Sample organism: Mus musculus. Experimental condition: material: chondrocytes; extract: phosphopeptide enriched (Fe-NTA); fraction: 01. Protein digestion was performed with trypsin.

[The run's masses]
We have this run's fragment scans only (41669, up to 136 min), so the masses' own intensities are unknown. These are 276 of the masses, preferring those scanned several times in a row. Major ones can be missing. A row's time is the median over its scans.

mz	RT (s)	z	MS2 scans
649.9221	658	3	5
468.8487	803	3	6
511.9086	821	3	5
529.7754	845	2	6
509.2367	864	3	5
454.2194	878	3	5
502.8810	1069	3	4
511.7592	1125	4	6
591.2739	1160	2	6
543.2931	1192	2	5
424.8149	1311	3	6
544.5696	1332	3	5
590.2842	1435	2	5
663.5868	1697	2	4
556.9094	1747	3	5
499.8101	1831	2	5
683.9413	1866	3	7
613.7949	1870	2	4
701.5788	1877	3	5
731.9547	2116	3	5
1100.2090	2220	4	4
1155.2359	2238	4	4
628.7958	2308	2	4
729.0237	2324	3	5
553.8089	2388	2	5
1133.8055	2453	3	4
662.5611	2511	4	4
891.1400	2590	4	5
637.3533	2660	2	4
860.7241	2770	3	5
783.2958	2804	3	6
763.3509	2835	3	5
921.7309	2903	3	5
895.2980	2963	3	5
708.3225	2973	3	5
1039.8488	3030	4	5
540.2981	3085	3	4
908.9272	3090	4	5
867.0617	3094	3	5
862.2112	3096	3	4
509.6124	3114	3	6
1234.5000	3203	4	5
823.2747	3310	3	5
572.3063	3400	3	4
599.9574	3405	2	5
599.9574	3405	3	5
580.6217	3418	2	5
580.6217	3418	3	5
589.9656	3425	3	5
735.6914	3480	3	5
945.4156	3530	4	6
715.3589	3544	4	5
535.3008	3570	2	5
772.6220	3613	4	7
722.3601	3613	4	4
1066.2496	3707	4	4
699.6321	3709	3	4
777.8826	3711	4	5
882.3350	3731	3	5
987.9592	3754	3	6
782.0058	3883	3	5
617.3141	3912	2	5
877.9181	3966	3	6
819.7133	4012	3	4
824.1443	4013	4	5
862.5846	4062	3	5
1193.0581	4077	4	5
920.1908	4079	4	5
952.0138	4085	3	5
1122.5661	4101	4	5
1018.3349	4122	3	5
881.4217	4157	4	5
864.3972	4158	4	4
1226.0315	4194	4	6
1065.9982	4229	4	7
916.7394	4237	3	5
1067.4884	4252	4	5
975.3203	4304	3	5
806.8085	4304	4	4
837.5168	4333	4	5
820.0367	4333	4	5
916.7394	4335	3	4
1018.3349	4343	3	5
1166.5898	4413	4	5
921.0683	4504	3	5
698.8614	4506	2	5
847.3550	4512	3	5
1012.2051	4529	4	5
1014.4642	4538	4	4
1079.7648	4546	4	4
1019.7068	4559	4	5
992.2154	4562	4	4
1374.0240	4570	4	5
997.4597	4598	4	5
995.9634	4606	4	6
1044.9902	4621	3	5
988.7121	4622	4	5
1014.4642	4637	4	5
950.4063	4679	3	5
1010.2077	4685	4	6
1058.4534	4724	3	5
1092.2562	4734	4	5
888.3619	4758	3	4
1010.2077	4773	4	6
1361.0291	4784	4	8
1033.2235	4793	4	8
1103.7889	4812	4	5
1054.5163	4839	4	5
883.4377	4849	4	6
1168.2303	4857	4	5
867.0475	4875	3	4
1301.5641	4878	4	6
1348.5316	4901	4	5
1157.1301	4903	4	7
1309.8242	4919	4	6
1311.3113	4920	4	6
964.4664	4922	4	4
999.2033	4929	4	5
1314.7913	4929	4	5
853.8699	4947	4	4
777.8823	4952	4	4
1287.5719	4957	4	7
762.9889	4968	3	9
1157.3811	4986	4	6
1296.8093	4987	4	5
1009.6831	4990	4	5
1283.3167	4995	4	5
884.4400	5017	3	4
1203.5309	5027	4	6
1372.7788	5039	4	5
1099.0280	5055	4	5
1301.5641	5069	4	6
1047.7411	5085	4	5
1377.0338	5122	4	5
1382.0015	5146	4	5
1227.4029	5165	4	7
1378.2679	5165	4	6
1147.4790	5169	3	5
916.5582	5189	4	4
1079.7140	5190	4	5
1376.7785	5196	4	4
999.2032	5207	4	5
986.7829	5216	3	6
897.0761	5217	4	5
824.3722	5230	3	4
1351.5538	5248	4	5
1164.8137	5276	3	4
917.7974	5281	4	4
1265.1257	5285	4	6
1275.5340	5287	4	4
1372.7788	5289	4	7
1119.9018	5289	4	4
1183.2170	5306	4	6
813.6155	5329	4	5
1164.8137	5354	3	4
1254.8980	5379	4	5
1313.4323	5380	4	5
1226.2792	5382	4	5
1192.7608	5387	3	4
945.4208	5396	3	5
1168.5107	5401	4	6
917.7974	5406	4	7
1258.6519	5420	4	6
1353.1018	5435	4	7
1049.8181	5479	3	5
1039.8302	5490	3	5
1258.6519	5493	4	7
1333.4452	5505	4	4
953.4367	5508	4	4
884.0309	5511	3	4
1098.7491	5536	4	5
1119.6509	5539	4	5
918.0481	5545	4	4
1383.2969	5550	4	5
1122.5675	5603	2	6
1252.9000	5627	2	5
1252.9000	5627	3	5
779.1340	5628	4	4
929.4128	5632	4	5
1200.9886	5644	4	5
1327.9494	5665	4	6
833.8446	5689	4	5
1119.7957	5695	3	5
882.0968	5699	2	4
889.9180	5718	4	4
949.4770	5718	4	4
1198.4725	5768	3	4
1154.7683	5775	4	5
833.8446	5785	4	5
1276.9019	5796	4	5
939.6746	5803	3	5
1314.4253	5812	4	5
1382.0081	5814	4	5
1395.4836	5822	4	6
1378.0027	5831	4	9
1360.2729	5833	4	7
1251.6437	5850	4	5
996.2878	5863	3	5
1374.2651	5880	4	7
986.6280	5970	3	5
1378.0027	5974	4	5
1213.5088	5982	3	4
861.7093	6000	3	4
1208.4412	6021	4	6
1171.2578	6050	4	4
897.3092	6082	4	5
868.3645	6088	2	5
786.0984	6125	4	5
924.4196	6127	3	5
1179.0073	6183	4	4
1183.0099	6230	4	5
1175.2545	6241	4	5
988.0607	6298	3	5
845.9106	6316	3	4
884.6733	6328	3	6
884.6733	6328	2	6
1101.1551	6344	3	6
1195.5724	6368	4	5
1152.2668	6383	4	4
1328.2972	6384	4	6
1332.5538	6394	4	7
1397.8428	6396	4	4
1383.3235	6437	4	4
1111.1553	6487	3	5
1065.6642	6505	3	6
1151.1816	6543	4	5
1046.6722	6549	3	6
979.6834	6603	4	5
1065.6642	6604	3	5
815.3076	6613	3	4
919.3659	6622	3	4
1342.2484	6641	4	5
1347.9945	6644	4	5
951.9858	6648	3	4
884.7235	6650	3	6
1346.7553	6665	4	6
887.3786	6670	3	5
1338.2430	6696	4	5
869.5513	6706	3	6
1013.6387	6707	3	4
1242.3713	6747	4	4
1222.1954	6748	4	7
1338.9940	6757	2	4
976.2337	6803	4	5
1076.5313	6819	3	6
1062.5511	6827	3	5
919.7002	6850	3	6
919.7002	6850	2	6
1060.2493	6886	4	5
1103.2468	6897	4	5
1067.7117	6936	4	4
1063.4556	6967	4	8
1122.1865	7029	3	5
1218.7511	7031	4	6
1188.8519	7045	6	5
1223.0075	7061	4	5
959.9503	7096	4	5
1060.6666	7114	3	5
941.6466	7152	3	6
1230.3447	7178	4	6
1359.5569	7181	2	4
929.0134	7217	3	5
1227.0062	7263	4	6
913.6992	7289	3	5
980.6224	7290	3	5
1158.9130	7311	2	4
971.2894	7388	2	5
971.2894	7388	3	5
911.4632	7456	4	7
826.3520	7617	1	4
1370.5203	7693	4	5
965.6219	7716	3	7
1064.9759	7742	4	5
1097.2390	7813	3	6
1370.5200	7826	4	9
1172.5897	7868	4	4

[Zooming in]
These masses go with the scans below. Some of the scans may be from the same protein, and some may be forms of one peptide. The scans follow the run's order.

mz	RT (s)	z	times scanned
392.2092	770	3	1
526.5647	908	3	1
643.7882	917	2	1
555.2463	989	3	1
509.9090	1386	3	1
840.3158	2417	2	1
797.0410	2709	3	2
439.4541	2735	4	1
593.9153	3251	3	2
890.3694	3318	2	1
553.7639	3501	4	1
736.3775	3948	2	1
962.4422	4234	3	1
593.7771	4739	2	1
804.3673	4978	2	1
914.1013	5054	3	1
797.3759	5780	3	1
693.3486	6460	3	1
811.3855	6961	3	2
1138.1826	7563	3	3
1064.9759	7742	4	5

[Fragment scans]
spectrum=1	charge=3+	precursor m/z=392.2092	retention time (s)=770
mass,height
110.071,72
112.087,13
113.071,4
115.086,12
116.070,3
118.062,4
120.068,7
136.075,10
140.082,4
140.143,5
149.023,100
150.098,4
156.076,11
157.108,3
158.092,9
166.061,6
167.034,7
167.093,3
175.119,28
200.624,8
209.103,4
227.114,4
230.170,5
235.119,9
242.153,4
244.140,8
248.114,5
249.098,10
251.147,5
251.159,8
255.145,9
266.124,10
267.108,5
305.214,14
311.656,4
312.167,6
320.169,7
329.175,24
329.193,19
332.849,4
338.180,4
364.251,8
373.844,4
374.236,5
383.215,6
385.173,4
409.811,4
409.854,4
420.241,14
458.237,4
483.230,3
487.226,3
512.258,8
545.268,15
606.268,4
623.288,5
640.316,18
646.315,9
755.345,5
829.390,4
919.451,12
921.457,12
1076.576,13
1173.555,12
Peptide call: [+304.2071]-SHTSEGPR
Confidence in the match: almost certain, 99%
Next best: none found
From: Protein NDRG1 (Ndrg1, Q62433)
Assigned peaks:
110.071 → Imm-H
112.087 → Imm-R-NH3
157.108 → y1-H2O
158.092 → y1-NH3
175.119 → y1
255.145 → y2-NH3
305.214 → tag ion
312.167 → y3-NH3
329.193 → y3
364.251 → a1
458.237 → y4
545.268 → y5
646.315 → y6

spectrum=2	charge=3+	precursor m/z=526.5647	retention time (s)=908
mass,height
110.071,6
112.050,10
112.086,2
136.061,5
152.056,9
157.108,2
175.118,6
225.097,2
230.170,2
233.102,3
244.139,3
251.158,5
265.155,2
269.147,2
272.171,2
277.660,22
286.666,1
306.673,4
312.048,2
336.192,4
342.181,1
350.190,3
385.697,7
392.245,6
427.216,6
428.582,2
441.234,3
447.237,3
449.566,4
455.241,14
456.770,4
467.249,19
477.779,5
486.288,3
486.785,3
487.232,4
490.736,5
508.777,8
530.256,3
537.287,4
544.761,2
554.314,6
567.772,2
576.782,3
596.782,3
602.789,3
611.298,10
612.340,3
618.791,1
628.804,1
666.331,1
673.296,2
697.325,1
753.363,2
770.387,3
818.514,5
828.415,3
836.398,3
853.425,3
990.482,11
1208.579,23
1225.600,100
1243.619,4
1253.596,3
Peptide call: [+304.2071]-SHT[+79.9663]SEGPRS[+79.9663]R
Confidence in the match: highly likely, 95%
Next best: none found
From: Protein NDRG1 (Ndrg1, Q62433)
Assigned peaks:
110.071 → Imm-H
112.086 → Imm-R-NH3
157.108 → y1-H2O
175.118 → y1
244.139 → y2-H3PO4
265.155 → b2++
277.660 → y5-H3PO4++
306.673 → b3-H3PO4++
342.181 → y6-H3PO4++
350.190 → b4-H3PO4++
385.697 → y7-H3PO4++
392.245 → b1
554.314 → y5-H3PO4
612.340 → b3-H3PO4
618.791 → b8++
770.387 → y7-H3PO4
828.415 → b5-H3PO4

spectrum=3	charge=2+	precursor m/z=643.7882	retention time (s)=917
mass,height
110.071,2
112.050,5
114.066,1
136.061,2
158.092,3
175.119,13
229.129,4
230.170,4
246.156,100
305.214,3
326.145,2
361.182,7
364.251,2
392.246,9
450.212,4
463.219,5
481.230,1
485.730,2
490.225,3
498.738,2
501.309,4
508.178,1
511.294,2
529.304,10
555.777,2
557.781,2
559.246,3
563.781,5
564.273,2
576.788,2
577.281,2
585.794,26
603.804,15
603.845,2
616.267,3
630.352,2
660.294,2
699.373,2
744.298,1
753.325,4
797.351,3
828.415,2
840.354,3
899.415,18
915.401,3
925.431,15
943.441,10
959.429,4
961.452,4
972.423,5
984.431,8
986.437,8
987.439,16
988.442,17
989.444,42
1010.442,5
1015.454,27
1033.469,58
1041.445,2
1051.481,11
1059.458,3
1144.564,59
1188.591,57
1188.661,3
Peptide call: [+304.2071]-SHTS[+79.9663]EDAR
Confidence in the match: almost certain, 98%
Next best: none found
From: Protein NDRG1 (Ndrg1, Q62433)
Assigned peaks:
110.071 → Imm-H
158.092 → y1-NH3
175.119 → y1
229.129 → y2-NH3
246.156 → y2
305.214 → tag ion
361.182 → y3
364.251 → a1
392.246 → b1
490.225 → y4
501.309 → a2
511.294 → b2-H2O
529.304 → b2
559.246 → y5-H3PO4
630.352 → b3
660.294 → y6-H3PO4
699.373 → b4-H3PO4
797.351 → b4
828.415 → b5-H3PO4
943.441 → b6-H3PO4

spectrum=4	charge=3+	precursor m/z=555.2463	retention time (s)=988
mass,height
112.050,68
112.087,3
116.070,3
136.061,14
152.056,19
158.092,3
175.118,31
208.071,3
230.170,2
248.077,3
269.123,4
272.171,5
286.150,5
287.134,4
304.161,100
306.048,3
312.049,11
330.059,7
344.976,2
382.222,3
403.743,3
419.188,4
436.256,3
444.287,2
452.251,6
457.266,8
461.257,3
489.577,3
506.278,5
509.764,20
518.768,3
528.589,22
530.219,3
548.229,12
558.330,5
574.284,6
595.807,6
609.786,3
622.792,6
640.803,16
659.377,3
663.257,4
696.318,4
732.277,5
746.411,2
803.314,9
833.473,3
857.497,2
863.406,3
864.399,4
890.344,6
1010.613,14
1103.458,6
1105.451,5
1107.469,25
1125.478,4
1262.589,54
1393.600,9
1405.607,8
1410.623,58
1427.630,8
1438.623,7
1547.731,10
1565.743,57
Peptide call: [+304.2071]-RNTSAS[+79.9663]DEDER
Confidence in the match: almost certain, 99%
Next best: none found
From: Isoform 2 of Leucine-rich repeat flightless-interacting protein 1 (Lrrfip1, Q3UZ39-2) (or a close relative)
Assigned peaks:
112.087 → Imm-R-NH3
158.092 → y1-NH3
175.118 → y1
286.150 → y2-H2O
287.134 → y2-NH3
304.161 → y2
382.222 → b4++
419.188 → y3
452.251 → b6-H3PO4++
509.764 → b7-H3PO4++
530.219 → y4-H2O
548.229 → y4
558.330 → b2-NH3
574.284 → b8-H3PO4++
659.377 → b3-NH3
663.257 → y5
696.318 → b10-H3PO4++
732.277 → y6-H3PO4
746.411 → b4-NH3
803.314 → y7-H3PO4
890.344 → y8-H3PO4
1262.589 → b9-H3PO4

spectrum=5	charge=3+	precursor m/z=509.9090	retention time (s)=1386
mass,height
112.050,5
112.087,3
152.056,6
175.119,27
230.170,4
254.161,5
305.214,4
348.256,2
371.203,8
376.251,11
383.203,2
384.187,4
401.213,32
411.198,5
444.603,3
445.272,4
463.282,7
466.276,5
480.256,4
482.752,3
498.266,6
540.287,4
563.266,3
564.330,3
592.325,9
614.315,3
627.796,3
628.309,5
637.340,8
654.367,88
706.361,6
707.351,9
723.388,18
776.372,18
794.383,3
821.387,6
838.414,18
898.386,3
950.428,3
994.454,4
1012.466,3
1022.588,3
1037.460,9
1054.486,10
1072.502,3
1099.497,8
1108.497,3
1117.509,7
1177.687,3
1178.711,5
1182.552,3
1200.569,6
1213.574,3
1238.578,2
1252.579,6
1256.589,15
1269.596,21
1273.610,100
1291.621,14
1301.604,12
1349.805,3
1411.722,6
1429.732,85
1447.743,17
Peptide call: [+304.2071]-ASEDS[+79.9663]PRPER
Confidence in the match: almost certain, 99%
Next best: none found
From: Killer cell lectin-like receptor subfamily G member 2 (Klrg2, Q3UM83)
Assigned peaks:
112.087 → Imm-R-NH3
175.119 → y1
305.214 → tag ion
348.256 → a1
376.251 → b1
383.203 → y3-H2O
384.187 → y3-NH3
401.213 → y3
445.272 → b2-H2O
463.282 → b2
480.256 → PRPE internal
540.287 → y4-NH3
564.330 → a3
592.325 → b3
628.309 → b9-H3PO4++
637.340 → y5-NH3
654.367 → y5
707.351 → b4
723.388 → y6-H3PO4
776.372 → b5-H3PO4
838.414 → y7-H3PO4
1054.486 → y9-H3PO4

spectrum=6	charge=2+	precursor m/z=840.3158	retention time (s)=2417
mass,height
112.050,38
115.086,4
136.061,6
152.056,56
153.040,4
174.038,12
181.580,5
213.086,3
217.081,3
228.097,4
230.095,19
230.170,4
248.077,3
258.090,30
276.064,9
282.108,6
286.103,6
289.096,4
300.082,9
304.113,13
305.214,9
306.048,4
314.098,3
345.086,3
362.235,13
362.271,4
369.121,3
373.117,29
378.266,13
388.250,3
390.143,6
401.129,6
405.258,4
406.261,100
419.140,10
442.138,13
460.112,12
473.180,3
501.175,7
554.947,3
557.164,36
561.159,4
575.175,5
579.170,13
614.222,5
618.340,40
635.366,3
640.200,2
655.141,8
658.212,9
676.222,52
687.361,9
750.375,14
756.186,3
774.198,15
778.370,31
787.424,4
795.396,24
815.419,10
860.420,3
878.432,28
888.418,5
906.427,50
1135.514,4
Peptide call: [+304.2071]-TPDC[+57.0215]QPC[+57.0215]DS[+79.9663]DT
Confidence in the match: highly likely, 85%
Next best: [+304.2071]-TPDC[+57.0215]QPC[+57.0215]DSDT[+79.9663] (less likely, 10%)
Same sequence; the site is what is uncertain.
From: Leucine-rich repeats and immunoglobulin-like domains protein 3 (Lrig3, Q6P1C6)
Assigned peaks (first sequence):
213.086 → PD internal
217.081 → y2-H2O
230.095 → PC[+57.0215]-CO internal
258.090 → PC[+57.0215] internal
276.064 → DC[+57.0215] internal
289.096 → C[+57.0215]Q internal
304.113 → y3-H3PO4
305.214 → tag ion
373.117 → PDC[+57.0215] internal
378.266 → a1
406.261 → b1
419.140 → y4-H3PO4
501.175 → PDC[+57.0215]Q internal
579.170 → y5-H3PO4
618.340 → b3
655.141 → PC[+57.0215]DS[+79.9663]D internal
676.222 → y6-H3PO4
750.375 → a4
756.186 → y6-H2O
774.198 → y6
778.370 → b4
878.432 → a5
888.418 → b5-H2O
906.427 → b5

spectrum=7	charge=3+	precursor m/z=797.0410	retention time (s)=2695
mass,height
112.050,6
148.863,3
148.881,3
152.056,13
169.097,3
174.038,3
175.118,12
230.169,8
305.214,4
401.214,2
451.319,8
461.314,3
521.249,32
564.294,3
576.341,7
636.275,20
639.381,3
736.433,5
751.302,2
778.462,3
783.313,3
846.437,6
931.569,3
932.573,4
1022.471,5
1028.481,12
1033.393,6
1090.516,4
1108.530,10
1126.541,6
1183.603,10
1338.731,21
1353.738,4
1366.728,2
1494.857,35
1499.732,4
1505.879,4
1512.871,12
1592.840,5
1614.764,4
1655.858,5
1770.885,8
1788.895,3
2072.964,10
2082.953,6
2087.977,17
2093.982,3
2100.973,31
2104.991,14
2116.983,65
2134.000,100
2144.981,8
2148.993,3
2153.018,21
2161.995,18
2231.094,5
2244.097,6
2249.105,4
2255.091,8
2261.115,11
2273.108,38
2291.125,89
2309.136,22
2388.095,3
Peptide call: [+304.2071]-RDNSS[+79.9663]FDK[+304.2071]DDSQMR
Confidence in the match: about even, 60%
Next best: [+304.2071]-RDNS[+79.9663]SFDK[+304.2071]DDSQMR (about even, 40%)
Same sequence; the site is what is uncertain.
From: R3H domain containing 1 (R3hdm1, E9Q9Q2)
Assigned peaks (first sequence):
175.118 → y1
305.214 → tag ion
461.314 → b1
521.249 → y4
576.341 → b2
636.275 → y5
751.302 → y6
846.437 → b5-H3PO4
1108.530 → b7-H3PO4
1183.603 → y7
1655.858 → b9-H3PO4
1770.885 → b10-H3PO4

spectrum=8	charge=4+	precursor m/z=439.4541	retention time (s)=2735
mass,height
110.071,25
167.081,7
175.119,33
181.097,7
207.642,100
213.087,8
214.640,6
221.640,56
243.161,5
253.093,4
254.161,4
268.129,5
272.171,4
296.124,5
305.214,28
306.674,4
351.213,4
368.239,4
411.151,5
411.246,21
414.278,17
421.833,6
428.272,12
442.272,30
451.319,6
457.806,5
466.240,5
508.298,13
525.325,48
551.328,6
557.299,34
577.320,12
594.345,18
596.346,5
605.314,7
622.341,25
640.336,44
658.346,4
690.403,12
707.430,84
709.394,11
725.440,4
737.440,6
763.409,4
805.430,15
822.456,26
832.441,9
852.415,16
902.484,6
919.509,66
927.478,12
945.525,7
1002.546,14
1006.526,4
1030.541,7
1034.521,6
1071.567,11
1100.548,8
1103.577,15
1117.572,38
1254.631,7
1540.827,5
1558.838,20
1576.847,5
Peptide call: [+304.2071]-HDT[+79.9663]PDLS[+79.9663]PPRR
Confidence in the match: almost certain, 99%
Next best: none found
From: BUD13 homolog (Bud13, Q8R149)
Assigned peaks:
110.071 → Imm-H
175.119 → y1
213.087 → PD internal
214.640 → y3++
221.640 → b1++
254.161 → PR internal
305.214 → tag ion
351.213 → PPR internal
411.246 → y3-NH3
414.278 → a1
428.272 → y3
442.272 → b1
508.298 → y4-NH3
525.325 → y4
557.299 → b2
594.345 → y5-H3PO4
640.336 → b3-H3PO4
707.430 → y6-H3PO4
822.456 → y7-H3PO4
852.415 → b5-H3PO4
919.509 → y8-H3PO4

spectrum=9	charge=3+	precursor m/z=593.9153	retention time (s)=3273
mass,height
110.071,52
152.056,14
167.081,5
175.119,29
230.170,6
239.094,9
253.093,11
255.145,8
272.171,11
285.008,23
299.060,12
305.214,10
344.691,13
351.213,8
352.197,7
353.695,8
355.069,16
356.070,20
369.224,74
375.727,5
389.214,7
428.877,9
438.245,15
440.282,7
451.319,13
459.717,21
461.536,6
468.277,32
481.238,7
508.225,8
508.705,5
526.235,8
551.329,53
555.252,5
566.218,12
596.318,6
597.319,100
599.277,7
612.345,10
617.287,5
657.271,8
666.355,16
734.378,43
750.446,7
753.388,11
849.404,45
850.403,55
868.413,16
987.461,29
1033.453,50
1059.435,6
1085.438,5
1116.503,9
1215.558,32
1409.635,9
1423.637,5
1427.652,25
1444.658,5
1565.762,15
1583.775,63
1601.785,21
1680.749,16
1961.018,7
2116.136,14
Peptide call: [+304.2071]-YEHDS[+79.9663]DLS[+79.9663]PPR
Confidence in the match: almost certain, 99%
Next best: none found
From: BUD13 homolog (Bud13, Q8R149)
Assigned peaks:
110.071 → Imm-H
175.119 → y1
253.093 → HD internal
255.145 → y2-NH3
272.171 → y2
305.214 → tag ion
351.213 → y3-H2O
352.197 → y3-NH3
369.224 → y3
438.245 → y4-H3PO4
440.282 → a1
459.717 → b5-H3PO4++
468.277 → b1
508.705 → b5++
551.329 → y5-H3PO4
566.218 → b6++
597.319 → b2
657.271 → b8-H3PO4++
666.355 → y6-H3PO4
734.378 → b3
849.404 → b4
1033.453 → b6-H3PO4
1085.438 → y9-H3PO4

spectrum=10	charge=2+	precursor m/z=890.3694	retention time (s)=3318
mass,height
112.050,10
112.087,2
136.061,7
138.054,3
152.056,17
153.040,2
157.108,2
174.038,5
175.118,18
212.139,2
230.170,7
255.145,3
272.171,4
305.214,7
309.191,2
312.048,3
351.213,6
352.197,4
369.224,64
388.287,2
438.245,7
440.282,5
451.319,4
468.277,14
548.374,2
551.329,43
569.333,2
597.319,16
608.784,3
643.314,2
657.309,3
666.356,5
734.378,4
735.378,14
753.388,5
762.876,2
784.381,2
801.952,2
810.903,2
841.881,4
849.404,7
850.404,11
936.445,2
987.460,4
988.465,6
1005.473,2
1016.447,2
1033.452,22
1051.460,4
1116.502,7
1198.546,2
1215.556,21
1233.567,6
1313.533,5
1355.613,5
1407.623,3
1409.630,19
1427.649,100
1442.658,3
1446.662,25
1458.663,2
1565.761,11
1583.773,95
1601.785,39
Same neutral mass as scan 9, at another charge. The peaks in common include scan 9's b1, b2, b3, b4, y1, y2 and y3.
Peptide call: [+304.2071]-YEHDS[+79.9663]DLS[+79.9663]PPR
Confidence in the match: almost certain, 99%
Next best: none found
From: BUD13 homolog (Bud13, Q8R149)
Assigned peaks:
112.087 → Imm-R-NH3
157.108 → y1-H2O
175.118 → y1
255.145 → y2-NH3
272.171 → y2
305.214 → tag ion
351.213 → y3-H2O
352.197 → y3-NH3
369.224 → y3
438.245 → y4-H3PO4
440.282 → a1
468.277 → b1
551.329 → y5-H3PO4
597.319 → b2
666.356 → y6-H3PO4
734.378 → b3
849.404 → b4
1033.452 → b6-H3PO4
1313.533 → b8-H3PO4

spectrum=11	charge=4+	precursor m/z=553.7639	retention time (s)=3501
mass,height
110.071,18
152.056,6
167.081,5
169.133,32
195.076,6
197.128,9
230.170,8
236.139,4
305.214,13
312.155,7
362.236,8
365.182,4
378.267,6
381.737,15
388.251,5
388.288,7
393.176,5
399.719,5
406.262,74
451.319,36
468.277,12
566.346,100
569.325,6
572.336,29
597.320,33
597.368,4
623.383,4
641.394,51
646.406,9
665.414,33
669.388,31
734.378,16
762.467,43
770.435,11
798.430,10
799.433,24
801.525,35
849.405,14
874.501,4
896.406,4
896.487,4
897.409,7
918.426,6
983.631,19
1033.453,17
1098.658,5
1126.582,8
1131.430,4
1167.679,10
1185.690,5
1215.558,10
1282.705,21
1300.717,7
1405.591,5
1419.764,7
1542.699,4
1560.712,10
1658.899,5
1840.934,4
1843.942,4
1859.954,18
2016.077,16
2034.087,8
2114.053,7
Relative to scan 10, the neutral mass is about 432.30 Da heavier. The peaks in common include that scan's b1, b2, b3 and b4. Shifted by that mass: scan 10's y3 to 801.525 (y4 here).
Peptide call: [+304.2071]-YEHDS[+79.9663]DLS[+79.9663]PPRK[+304.2071]
Confidence in the match: almost certain, 99%
Next best: none found
From: BUD13 homolog (Bud13, Q8R149)
Assigned peaks:
110.071 → Imm-H
305.214 → tag ion
451.319 → y1
468.277 → b1
569.325 → a2
597.320 → b2
734.378 → b3
801.525 → y4
849.405 → b4
918.426 → b5-H3PO4
983.631 → y6-H3PO4
1033.453 → b6-H3PO4
1098.658 → y7-H3PO4
1131.430 → b6

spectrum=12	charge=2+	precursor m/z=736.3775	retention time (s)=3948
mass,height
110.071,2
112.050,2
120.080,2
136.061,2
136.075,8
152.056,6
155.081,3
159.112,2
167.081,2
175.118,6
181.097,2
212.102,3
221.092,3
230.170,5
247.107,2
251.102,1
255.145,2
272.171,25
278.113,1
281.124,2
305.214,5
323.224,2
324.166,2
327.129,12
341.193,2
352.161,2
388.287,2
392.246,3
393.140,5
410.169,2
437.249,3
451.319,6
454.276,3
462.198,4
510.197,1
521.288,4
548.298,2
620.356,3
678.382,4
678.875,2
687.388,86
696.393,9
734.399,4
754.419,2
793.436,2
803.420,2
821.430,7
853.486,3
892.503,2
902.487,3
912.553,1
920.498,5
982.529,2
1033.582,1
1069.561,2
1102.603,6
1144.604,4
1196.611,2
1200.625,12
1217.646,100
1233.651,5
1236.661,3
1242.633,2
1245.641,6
Peptide call: [+304.2071]-SEVNSVLS[+79.9663]PR
Confidence in the match: almost certain, 99%
Next best: none found
From: Pumilio homolog 1 (Pum1, Q80U78)
Assigned peaks:
175.118 → y1
255.145 → y2-NH3
272.171 → y2
305.214 → tag ion
341.193 → y3-H3PO4
392.246 → b1
454.276 → y4-H3PO4
521.288 → b2
620.356 → b3
687.388 → parent-H3PO4++
734.399 → b4
754.419 → y7-H3PO4
793.436 → a5
803.420 → b5-H2O
821.430 → b5
853.486 → y8-H3PO4
892.503 → a6
902.487 → b6-H2O
920.498 → b6
982.529 → y9-H3PO4
1033.582 → b7
1102.603 → b8-H3PO4

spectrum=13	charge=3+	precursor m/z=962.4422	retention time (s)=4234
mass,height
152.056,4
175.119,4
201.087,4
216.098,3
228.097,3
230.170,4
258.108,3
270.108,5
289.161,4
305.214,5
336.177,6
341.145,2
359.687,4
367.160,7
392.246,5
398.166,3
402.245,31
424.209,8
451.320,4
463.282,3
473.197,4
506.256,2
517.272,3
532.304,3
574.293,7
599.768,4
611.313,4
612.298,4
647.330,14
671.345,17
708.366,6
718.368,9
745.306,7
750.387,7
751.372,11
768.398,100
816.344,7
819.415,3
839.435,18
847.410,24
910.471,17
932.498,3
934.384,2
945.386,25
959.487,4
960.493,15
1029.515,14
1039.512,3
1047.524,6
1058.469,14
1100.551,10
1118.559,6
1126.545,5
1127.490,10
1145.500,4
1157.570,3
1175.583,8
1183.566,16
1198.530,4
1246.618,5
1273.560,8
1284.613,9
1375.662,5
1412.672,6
Peptide call: [+304.2071]-SAS[+79.9663]DAELSAGAEGATGSEAAPPGDLGGR
Confidence in the match: almost certain, 99%
Next best: none found
From: NEDD4 family-interacting protein 2 (Ndfip2, Q91ZP6)
Assigned peaks:
175.119 → y1
201.087 → AE internal
216.098 → SAG internal
258.108 → GAE internal
270.108 → PGD internal
289.161 → y3
305.214 → tag ion
336.177 → y7++
367.160 → PPGD internal
392.246 → b1
402.245 → y4
463.282 → b2
517.272 → y5
532.304 → b3-H3PO4
574.293 → y6
647.330 → b4-H3PO4
671.345 → y7
718.368 → b5-H3PO4
745.306 → b4
750.387 → y8-H2O
751.372 → y8-NH3
768.398 → y8
816.344 → b5
839.435 → y9
847.410 → b6-H3PO4
910.471 → y10
945.386 → b6
960.493 → b7-H3PO4
1039.512 → y11
1047.524 → b8-H3PO4
1058.469 → b7
1118.559 → b9-H3PO4
1126.545 → y12
1127.490 → b8-H2O
1145.500 → b8
1175.583 → b10-H3PO4
1183.566 → y13
1198.530 → b9-H2O
1246.618 → b11-H3PO4
1273.560 → b10
1284.613 → y14
1375.662 → b12-H3PO4
1412.672 → y16

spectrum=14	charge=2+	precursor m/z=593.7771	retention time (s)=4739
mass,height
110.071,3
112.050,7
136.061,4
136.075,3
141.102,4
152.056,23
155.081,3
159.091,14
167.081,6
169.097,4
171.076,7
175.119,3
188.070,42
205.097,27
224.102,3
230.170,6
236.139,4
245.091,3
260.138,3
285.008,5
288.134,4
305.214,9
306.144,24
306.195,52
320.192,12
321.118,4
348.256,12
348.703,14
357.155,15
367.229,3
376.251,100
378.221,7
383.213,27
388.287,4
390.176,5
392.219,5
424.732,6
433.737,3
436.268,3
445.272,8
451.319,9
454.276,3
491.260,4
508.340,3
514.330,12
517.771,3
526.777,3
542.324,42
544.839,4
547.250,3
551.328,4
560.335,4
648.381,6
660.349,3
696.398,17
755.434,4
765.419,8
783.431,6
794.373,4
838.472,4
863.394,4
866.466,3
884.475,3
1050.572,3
Peptide call: [+304.2071]-APS[+79.9663]PGSTW
Confidence in the match: almost certain, 99%
Next best: none found
From: Killer cell lectin-like receptor subfamily G member 2 (Klrg2, Q3UM83)
Assigned peaks:
155.081 → PG internal
159.091 → Imm-W
205.097 → y1
288.134 → y2-H2O
305.214 → tag ion
306.144 → y2
348.256 → a1
376.251 → b1
542.324 → b3-H3PO4
547.250 → y5
696.398 → b5-H3PO4
783.431 → b6-H3PO4
794.373 → b5
863.394 → b6-H2O
884.475 → b7-H3PO4

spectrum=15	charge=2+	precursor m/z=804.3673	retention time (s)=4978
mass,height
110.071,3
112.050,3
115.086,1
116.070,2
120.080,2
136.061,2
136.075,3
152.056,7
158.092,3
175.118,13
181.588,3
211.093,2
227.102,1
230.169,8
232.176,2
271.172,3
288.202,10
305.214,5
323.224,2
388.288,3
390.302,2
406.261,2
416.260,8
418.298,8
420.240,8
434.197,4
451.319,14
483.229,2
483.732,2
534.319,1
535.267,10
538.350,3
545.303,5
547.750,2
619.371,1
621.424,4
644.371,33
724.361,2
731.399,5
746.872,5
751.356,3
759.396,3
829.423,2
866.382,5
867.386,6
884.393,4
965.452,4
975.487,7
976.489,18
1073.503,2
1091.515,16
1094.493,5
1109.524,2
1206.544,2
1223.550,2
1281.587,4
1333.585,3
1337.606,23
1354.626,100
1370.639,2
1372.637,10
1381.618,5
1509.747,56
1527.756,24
Peptide call: [+304.2071]-DDFS[+79.9663]DVEQLR
Confidence in the match: almost certain, 99%
Next best: none found
From: NEDD4 family-interacting protein 2 (Ndfip2, Q91ZP6)
Assigned peaks:
120.080 → Imm-F
158.092 → y1-NH3
175.118 → y1
288.202 → y2
305.214 → tag ion
416.260 → y3
420.240 → b1
535.267 → b2
545.303 → y4
644.371 → y5
751.356 → b4-H3PO4
759.396 → y6
866.382 → b5-H3PO4
965.452 → b6-H3PO4
975.487 → y8-H3PO4
1094.493 → b7-H3PO4

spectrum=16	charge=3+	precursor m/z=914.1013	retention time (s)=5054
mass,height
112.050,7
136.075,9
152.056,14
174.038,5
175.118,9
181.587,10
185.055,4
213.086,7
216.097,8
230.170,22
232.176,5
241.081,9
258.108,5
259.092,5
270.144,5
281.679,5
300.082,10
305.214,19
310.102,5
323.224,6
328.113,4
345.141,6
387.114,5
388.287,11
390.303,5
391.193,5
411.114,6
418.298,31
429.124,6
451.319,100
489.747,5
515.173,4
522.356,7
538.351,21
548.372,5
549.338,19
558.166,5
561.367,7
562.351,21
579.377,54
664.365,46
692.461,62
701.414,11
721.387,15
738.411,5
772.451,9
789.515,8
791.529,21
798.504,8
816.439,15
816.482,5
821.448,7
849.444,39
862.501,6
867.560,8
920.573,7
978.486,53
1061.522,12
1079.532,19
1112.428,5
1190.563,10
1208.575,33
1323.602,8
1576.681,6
Peptide call: [+304.2071]-LMDGQETEDSDS[+79.9663]QEVLQK[+304.2071]
Confidence in the match: about even, 50%
Next best: [+304.2071]-LMDGQETEDS[+79.9663]DSQEVLQK[+304.2071] (about even, 45%)
Same sequence; the site is what is uncertain.
From: U3 small nucleolar RNA-associated protein 14 homolog B (Utp14b, Q6EJB6)
Assigned peaks (first sequence):
258.108 → QE internal
281.679 → y2-NH3++
305.214 → tag ion
390.303 → a1
418.298 → b1
451.319 → y1
549.338 → b2
561.367 → y2-H2O
562.351 → y2-NH3
579.377 → y2
664.365 → b3
692.461 → y3
721.387 → b4
791.529 → y4
821.448 → a5
849.444 → b5
920.573 → y5
978.486 → b6
1061.522 → b7-H2O
1079.532 → b7
1190.563 → b8-H2O
1208.575 → b8
1323.602 → b9

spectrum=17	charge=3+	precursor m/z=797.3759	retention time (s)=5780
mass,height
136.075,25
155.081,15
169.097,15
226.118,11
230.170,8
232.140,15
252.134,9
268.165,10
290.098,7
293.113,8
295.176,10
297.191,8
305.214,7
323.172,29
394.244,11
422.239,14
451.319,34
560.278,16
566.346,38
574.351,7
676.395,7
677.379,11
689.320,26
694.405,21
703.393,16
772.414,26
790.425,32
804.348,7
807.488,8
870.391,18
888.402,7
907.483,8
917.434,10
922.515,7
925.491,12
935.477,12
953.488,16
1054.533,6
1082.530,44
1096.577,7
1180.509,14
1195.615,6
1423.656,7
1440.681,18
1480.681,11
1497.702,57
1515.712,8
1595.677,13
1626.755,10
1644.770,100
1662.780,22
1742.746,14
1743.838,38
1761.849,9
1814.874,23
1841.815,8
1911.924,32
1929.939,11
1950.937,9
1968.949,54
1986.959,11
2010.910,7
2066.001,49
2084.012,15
Peptide call: [+42.0106]-ALPGPAVFGPGSRGS[+79.9663]LDEAGAEGR
Confidence in the match: more likely than not, 65%
Next best: [+42.0106]-ALPGPAVFGPGS[+79.9663]RGSLDEAGAEGR (less likely, 30%)
Same sequence; the site is what is uncertain.
From: Protein DENND6A (Dennd6a, Q8BH65)
Assigned peaks (first sequence):
155.081 → PG internal
169.097 → PA internal
226.118 → GPA internal
232.140 → y2
252.134 → PGP internal
268.165 → LPG internal
323.172 → PGPA internal
422.239 → PGPAV internal
560.278 → y6
689.320 → y7
804.348 → y8
917.434 → y9
1440.681 → y15-H3PO4
1497.702 → y16-H3PO4
1595.677 → y16
1644.770 → y17-H3PO4
1742.746 → y17
1743.838 → y18-H3PO4
1814.874 → y19-H3PO4
1841.815 → y18
1911.924 → y20-H3PO4
1968.949 → y21-H3PO4
2066.001 → y22-H3PO4

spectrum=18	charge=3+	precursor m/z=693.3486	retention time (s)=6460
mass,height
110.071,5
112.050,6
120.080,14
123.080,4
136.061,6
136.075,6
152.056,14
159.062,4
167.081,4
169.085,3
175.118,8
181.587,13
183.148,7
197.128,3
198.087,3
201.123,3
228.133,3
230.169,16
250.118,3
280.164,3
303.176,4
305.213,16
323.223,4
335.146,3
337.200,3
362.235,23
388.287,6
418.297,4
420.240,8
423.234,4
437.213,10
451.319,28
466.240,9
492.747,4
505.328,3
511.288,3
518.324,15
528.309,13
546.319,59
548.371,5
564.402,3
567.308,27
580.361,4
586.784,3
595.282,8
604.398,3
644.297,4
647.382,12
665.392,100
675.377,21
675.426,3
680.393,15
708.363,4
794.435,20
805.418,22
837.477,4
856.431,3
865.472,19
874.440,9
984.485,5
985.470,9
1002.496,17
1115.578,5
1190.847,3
Peptide call: [+304.2071]-DFLNALQS[+79.9663]PIEYQR
Confidence in the match: almost certain, 99%
Next best: none found
From: Rho guanine nucleotide exchange factor 25 (Arhgef25, Q9CWR0) (or a close relative)
Assigned peaks:
120.080 → Imm-F
136.075 → Imm-Y
175.118 → y1
303.176 → y2
305.213 → tag ion
420.240 → b1
466.240 → y3
567.308 → b2
595.282 → y4
680.393 → b3
708.363 → y5
794.435 → b4
805.418 → y6
837.477 → a5
865.472 → b5
874.440 → y7-H3PO4
1002.496 → y8-H3PO4
1115.578 → y9-H3PO4

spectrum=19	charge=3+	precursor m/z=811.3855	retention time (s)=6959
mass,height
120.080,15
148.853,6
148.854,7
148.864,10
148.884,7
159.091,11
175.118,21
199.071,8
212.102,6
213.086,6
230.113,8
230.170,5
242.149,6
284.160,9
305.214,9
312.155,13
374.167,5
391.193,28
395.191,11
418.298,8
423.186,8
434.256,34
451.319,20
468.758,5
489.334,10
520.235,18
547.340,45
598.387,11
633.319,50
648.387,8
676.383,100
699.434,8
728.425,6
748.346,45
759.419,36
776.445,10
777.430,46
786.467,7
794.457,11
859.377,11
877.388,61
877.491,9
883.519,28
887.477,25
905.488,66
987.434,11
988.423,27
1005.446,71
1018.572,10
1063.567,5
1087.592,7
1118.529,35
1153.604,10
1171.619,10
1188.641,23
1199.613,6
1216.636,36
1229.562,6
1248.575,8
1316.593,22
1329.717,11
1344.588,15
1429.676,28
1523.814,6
Peptide call: [+304.2071]-ELETQIS[+79.9663]ELQEDLESER
Confidence in the match: almost certain, 99%
Next best: none found
From: Myosin-9 (Myh9, Q8VDD5)
Assigned peaks:
175.118 → y1
212.102 → TQ-H2O internal
230.113 → TQ internal
242.149 → QI internal
305.214 → tag ion
374.167 → y3-NH3
391.193 → y3
434.256 → b1
520.235 → y4
547.340 → b2
633.319 → y5
648.387 → a3
676.383 → b3
748.346 → y6
759.419 → b4-H2O
777.430 → b4
859.377 → y7-H2O
877.388 → y7
877.491 → a5
887.477 → b5-H2O
905.488 → b5
987.434 → y8-H2O
988.423 → y8-NH3
1005.446 → y8
1018.572 → b6
1087.592 → b7-H3PO4
1118.529 → y9
1216.636 → b8-H3PO4
1229.562 → y10-H2O
1316.593 → y11-H3PO4
1329.717 → b9-H3PO4
1429.676 → y12-H3PO4

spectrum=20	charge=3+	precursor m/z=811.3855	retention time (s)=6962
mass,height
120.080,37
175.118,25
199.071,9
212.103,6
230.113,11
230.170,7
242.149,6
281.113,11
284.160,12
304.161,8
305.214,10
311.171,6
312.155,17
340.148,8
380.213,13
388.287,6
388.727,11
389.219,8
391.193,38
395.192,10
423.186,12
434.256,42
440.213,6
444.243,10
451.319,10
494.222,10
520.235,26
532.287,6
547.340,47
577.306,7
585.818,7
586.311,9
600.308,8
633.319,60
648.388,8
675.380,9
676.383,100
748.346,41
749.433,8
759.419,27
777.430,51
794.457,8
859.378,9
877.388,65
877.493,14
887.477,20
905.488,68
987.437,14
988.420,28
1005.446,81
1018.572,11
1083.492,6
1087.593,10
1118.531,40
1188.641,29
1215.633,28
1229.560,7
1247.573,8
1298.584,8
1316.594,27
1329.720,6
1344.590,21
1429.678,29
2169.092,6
Same precursor as scan 19 and at about the same time. Recurring here: that scan's y1, y3, y4, y5, y6, y7, y8 and y9.
Peptide call: [+304.2071]-ELETQIS[+79.9663]ELQEDLESER
Confidence in the match: almost certain, 99%
Next best: none found
From: Myosin-9 (Myh9, Q8VDD5)
Assigned peaks:
175.118 → y1
212.103 → TQ-H2O internal
230.113 → TQ internal
242.149 → QI internal
304.161 → y2
305.214 → tag ion
391.193 → y3
434.256 → b1
494.222 → y8-H2O++
520.235 → y4
547.340 → b2
633.319 → y5
648.388 → a3
676.383 → b3
748.346 → y6
749.433 → a4
759.419 → b4-H2O
777.430 → b4
859.378 → y7-H2O
877.388 → y7
877.493 → a5
887.477 → b5-H2O
905.488 → b5
987.437 → y8-H2O
988.420 → y8-NH3
1005.446 → y8
1018.572 → b6
1087.593 → b7-H3PO4
1118.531 → y9
1229.560 → y10-H2O
1247.573 → y10
1316.594 → y11-H3PO4
1329.720 → b9-H3PO4
1429.678 → y12-H3PO4

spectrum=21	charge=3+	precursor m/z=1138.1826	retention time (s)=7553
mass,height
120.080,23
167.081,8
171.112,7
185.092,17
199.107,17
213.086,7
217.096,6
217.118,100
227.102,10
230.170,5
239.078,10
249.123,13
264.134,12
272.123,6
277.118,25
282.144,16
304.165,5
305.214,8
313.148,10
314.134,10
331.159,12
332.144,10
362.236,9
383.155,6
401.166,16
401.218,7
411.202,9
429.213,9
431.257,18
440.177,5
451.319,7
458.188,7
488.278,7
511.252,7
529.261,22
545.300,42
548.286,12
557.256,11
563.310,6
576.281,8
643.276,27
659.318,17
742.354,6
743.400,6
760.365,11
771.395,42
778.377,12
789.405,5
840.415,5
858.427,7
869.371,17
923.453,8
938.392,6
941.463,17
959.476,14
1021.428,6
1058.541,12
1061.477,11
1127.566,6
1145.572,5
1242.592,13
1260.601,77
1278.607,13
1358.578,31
Peptide call: [+304.2071]-GS[+79.9663]GGPESTVSDPPSFFTTPTSDGVFELDPT
Confidence in the match: highly likely, 90%
Next best: none found
From: Dual specificity protein phosphatase (Dusp9, Q7TNL7)
Assigned peaks:
120.080 → Imm-F
167.081 → PS-H2O internal
185.092 → PS internal
199.107 → y2-H2O
213.086 → DP internal
217.118 → y2
227.102 → PE internal
249.123 → FT internal
264.134 → PPS-H2O internal
272.123 → DGV internal
277.118 → FE internal
282.144 → PPS internal
304.165 → GVF internal
305.214 → tag ion
314.134 → y3-H2O
332.144 → y3
362.236 → b1
401.166 → PTSD internal
429.213 → PPSF internal
431.257 → b2-H3PO4
458.188 → PTSDG internal
488.278 → b3-H3PO4
545.300 → b4-H3PO4
557.256 → PTSDGV internal
576.281 → PPSFF internal
643.276 → b4
771.395 → b6-H3PO4
858.427 → b7-H3PO4
869.371 → b6
938.392 → b7-H2O
959.476 → b8-H3PO4
1058.541 → b9-H3PO4
1061.477 → y10-H2O
1145.572 → b10-H3PO4
1260.601 → b11-H3PO4
1358.578 → b11

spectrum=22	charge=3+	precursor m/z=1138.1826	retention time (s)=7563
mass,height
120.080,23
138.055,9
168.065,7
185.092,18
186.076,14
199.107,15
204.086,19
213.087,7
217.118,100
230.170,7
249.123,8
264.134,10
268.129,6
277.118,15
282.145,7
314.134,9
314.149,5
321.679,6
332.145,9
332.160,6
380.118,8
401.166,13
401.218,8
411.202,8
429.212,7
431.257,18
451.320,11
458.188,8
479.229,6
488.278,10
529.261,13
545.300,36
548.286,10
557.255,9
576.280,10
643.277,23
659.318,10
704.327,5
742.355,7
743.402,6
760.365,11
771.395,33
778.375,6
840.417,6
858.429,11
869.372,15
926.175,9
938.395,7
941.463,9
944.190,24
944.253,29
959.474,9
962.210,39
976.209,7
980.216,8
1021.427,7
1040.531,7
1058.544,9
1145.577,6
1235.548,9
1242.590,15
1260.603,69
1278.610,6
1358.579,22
Same precursor as scan 21 and at about the same time. Recurring here: that scan's b4, b6, b11, y2 and y3.
Peptide call: [+304.2071]-GS[+79.9663]GGPESTVSDPPSFFTTPTSDGVFELDPT
Confidence in the match: highly likely, 90%
Next best: none found
From: Dual specificity protein phosphatase (Dusp9, Q7TNL7)
Assigned peaks:
120.080 → Imm-F
185.092 → PS internal
199.107 → y2-H2O
213.087 → DP internal
217.118 → y2
249.123 → FT internal
264.134 → PPS-H2O internal
277.118 → FE internal
282.145 → PPS internal
314.134 → y3-H2O
314.149 → PSF-H2O internal
332.145 → y3
332.160 → PSF internal
401.166 → PTSD internal
429.212 → PPSF internal
431.257 → b2-H3PO4
458.188 → PTSDG internal
479.229 → PSFF internal
488.278 → b3-H3PO4
545.300 → b4-H3PO4
557.255 → PTSDGV internal
576.280 → PPSFF internal
643.277 → b4
771.395 → b6-H3PO4
858.429 → b7-H3PO4
869.372 → b6
938.395 → b7-H2O
959.474 → b8-H3PO4
1058.544 → b9-H3PO4
1145.577 → b10-H3PO4
1260.603 → b11-H3PO4
1358.579 → b11

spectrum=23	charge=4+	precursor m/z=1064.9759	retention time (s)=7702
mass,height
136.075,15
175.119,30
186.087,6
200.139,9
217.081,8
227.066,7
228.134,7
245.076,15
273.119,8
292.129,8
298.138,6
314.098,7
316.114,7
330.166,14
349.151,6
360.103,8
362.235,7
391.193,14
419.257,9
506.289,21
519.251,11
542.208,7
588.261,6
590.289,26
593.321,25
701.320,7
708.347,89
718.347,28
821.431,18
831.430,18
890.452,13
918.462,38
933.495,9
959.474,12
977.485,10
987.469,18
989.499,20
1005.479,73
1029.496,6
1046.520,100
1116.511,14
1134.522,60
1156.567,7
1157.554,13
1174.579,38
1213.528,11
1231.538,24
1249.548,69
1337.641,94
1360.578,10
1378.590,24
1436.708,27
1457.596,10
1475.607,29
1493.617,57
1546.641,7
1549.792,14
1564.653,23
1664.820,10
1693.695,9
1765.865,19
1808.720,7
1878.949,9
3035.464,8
Peptide call: [+304.2071]-GGSSDLS[+79.9663]DEDEDAEDSSANIITDLVYQGASLQAQTDR
Confidence in the match: almost certain, 99%
Next best: none found
From: Neurogenic locus notch homolog protein 2 (Notch2, O35516)
Assigned peaks:
136.075 → Imm-Y
175.119 → y1
186.087 → AN internal
200.139 → NI-CO internal
217.081 → TD internal
227.066 → DE-H2O internal
228.134 → NI internal
245.076 → DE internal
273.119 → y2-NH3
292.129 → YQ internal
316.114 → EDA internal
330.166 → ITD internal
349.151 → YQG internal
360.103 → DED internal
362.235 → b1
391.193 → y3
419.257 → b2
506.289 → b3
519.251 → y4
590.289 → y5
593.321 → b4
701.320 → y6-NH3
708.347 → b5
718.347 → y6
821.431 → b6
831.430 → y7
890.452 → b7-H3PO4
918.462 → y8
989.499 → y9
1005.479 → b8-H3PO4
1029.496 → y10-NH3
1046.520 → y10
1134.522 → b9-H3PO4
1156.567 → y11-H2O
1157.554 → y11-NH3
1174.579 → y11
1249.548 → b10-H3PO4
1337.641 → y12
1378.590 → b11-H3PO4
1436.708 → y13
1493.617 → b12-H3PO4
1549.792 → y14
1564.653 → b13-H3PO4
1664.820 → y15
1693.695 → b14-H3PO4
1765.865 → y16
1808.720 → b15-H3PO4
1878.949 → y17

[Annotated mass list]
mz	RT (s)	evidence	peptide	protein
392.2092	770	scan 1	[+304.2071]-SHTSEGPR	Ndrg1
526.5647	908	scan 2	[+304.2071]-SHT[+79.9663]SEGPRS[+79.9663]R	Ndrg1
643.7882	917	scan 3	[+304.2071]-SHTS[+79.9663]EDAR	Ndrg1
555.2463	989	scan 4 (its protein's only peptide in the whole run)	[+304.2071]-RNTSAS[+79.9663]DEDER	Lrrfip1 (or a close relative) (rests on one peptide)
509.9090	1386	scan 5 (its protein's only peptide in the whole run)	[+304.2071]-ASEDS[+79.9663]PRPER	Klrg2 (rests on one peptide)
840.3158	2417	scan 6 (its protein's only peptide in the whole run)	[+304.2071]-TPDC[+57.0215]QPC[+57.0215]DS[+79.9663]DT (site uncertain)	Lrig3 (rests on one peptide)
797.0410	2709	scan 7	[+304.2071]-RDNSS[+79.9663]FDK[+304.2071]DDSQMR (site uncertain)	R3hdm1
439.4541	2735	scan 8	[+304.2071]-HDT[+79.9663]PDLS[+79.9663]PPRR	Bud13
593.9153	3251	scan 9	[+304.2071]-YEHDS[+79.9663]DLS[+79.9663]PPR	Bud13
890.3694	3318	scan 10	[+304.2071]-YEHDS[+79.9663]DLS[+79.9663]PPR	Bud13
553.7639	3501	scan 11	[+304.2071]-YEHDS[+79.9663]DLS[+79.9663]PPRK[+304.2071]	Bud13
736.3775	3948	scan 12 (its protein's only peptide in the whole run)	[+304.2071]-SEVNSVLS[+79.9663]PR	Pum1 (rests on one peptide)
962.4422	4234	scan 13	[+304.2071]-SAS[+79.9663]DAELSAGAEGATGSEAAPPGDLGGR	Ndfip2
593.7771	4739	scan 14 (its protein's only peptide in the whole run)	[+304.2071]-APS[+79.9663]PGSTW	Klrg2 (rests on one peptide)
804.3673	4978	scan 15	[+304.2071]-DDFS[+79.9663]DVEQLR	Ndfip2
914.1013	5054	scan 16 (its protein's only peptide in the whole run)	[+304.2071]-LMDGQETEDSDS[+79.9663]QEVLQK[+304.2071] (site uncertain)	Utp14b (rests on one peptide)
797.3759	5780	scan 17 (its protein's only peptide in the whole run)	[+42.0106]-ALPGPAVFGPGSRGS[+79.9663]LDEAGAEGR (site uncertain)	Dennd6a (rests on one peptide)
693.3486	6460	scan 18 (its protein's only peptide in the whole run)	[+304.2071]-DFLNALQS[+79.9663]PIEYQR	Arhgef25 (or a close relative) (rests on one peptide)
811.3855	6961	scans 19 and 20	[+304.2071]-ELETQIS[+79.9663]ELQEDLESER	Myh9
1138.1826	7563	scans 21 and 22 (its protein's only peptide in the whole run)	[+304.2071]-GS[+79.9663]GGPESTVSDPPSFFTTPTSDGVFELDPT	Dusp9 (rests on one peptide)
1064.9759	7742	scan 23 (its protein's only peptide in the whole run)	[+304.2071]-GGSSDLS[+79.9663]DEDEDAEDSSANIITDLVYQGASLQAQTDR	Notch2 (rests on one peptide)

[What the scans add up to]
- Scans 1, 2 and 3: 3 peptides of Protein NDRG1 (Ndrg1, Q62433). These scans cover residues 344-353 and 364-371 of its 394 residues.
- Scans 5 and 14: 2 peptides of Killer cell lectin-like receptor subfamily G member 2 (Klrg2, Q3UM83). These scans cover residues 15-24 and 160-167 of its 387 residues.
- Scans 8, 9, 10 and 11: 3 peptides of BUD13 homolog (Bud13, Q8R149). These scans cover residues 194-204 and 337-348 of its 637 residues.
- Scans 13 and 15: 2 peptides of NEDD4 family-interacting protein 2 (Ndfip2, Q91ZP6). These scans cover residues 3-30 and 192-201 of its 311 residues.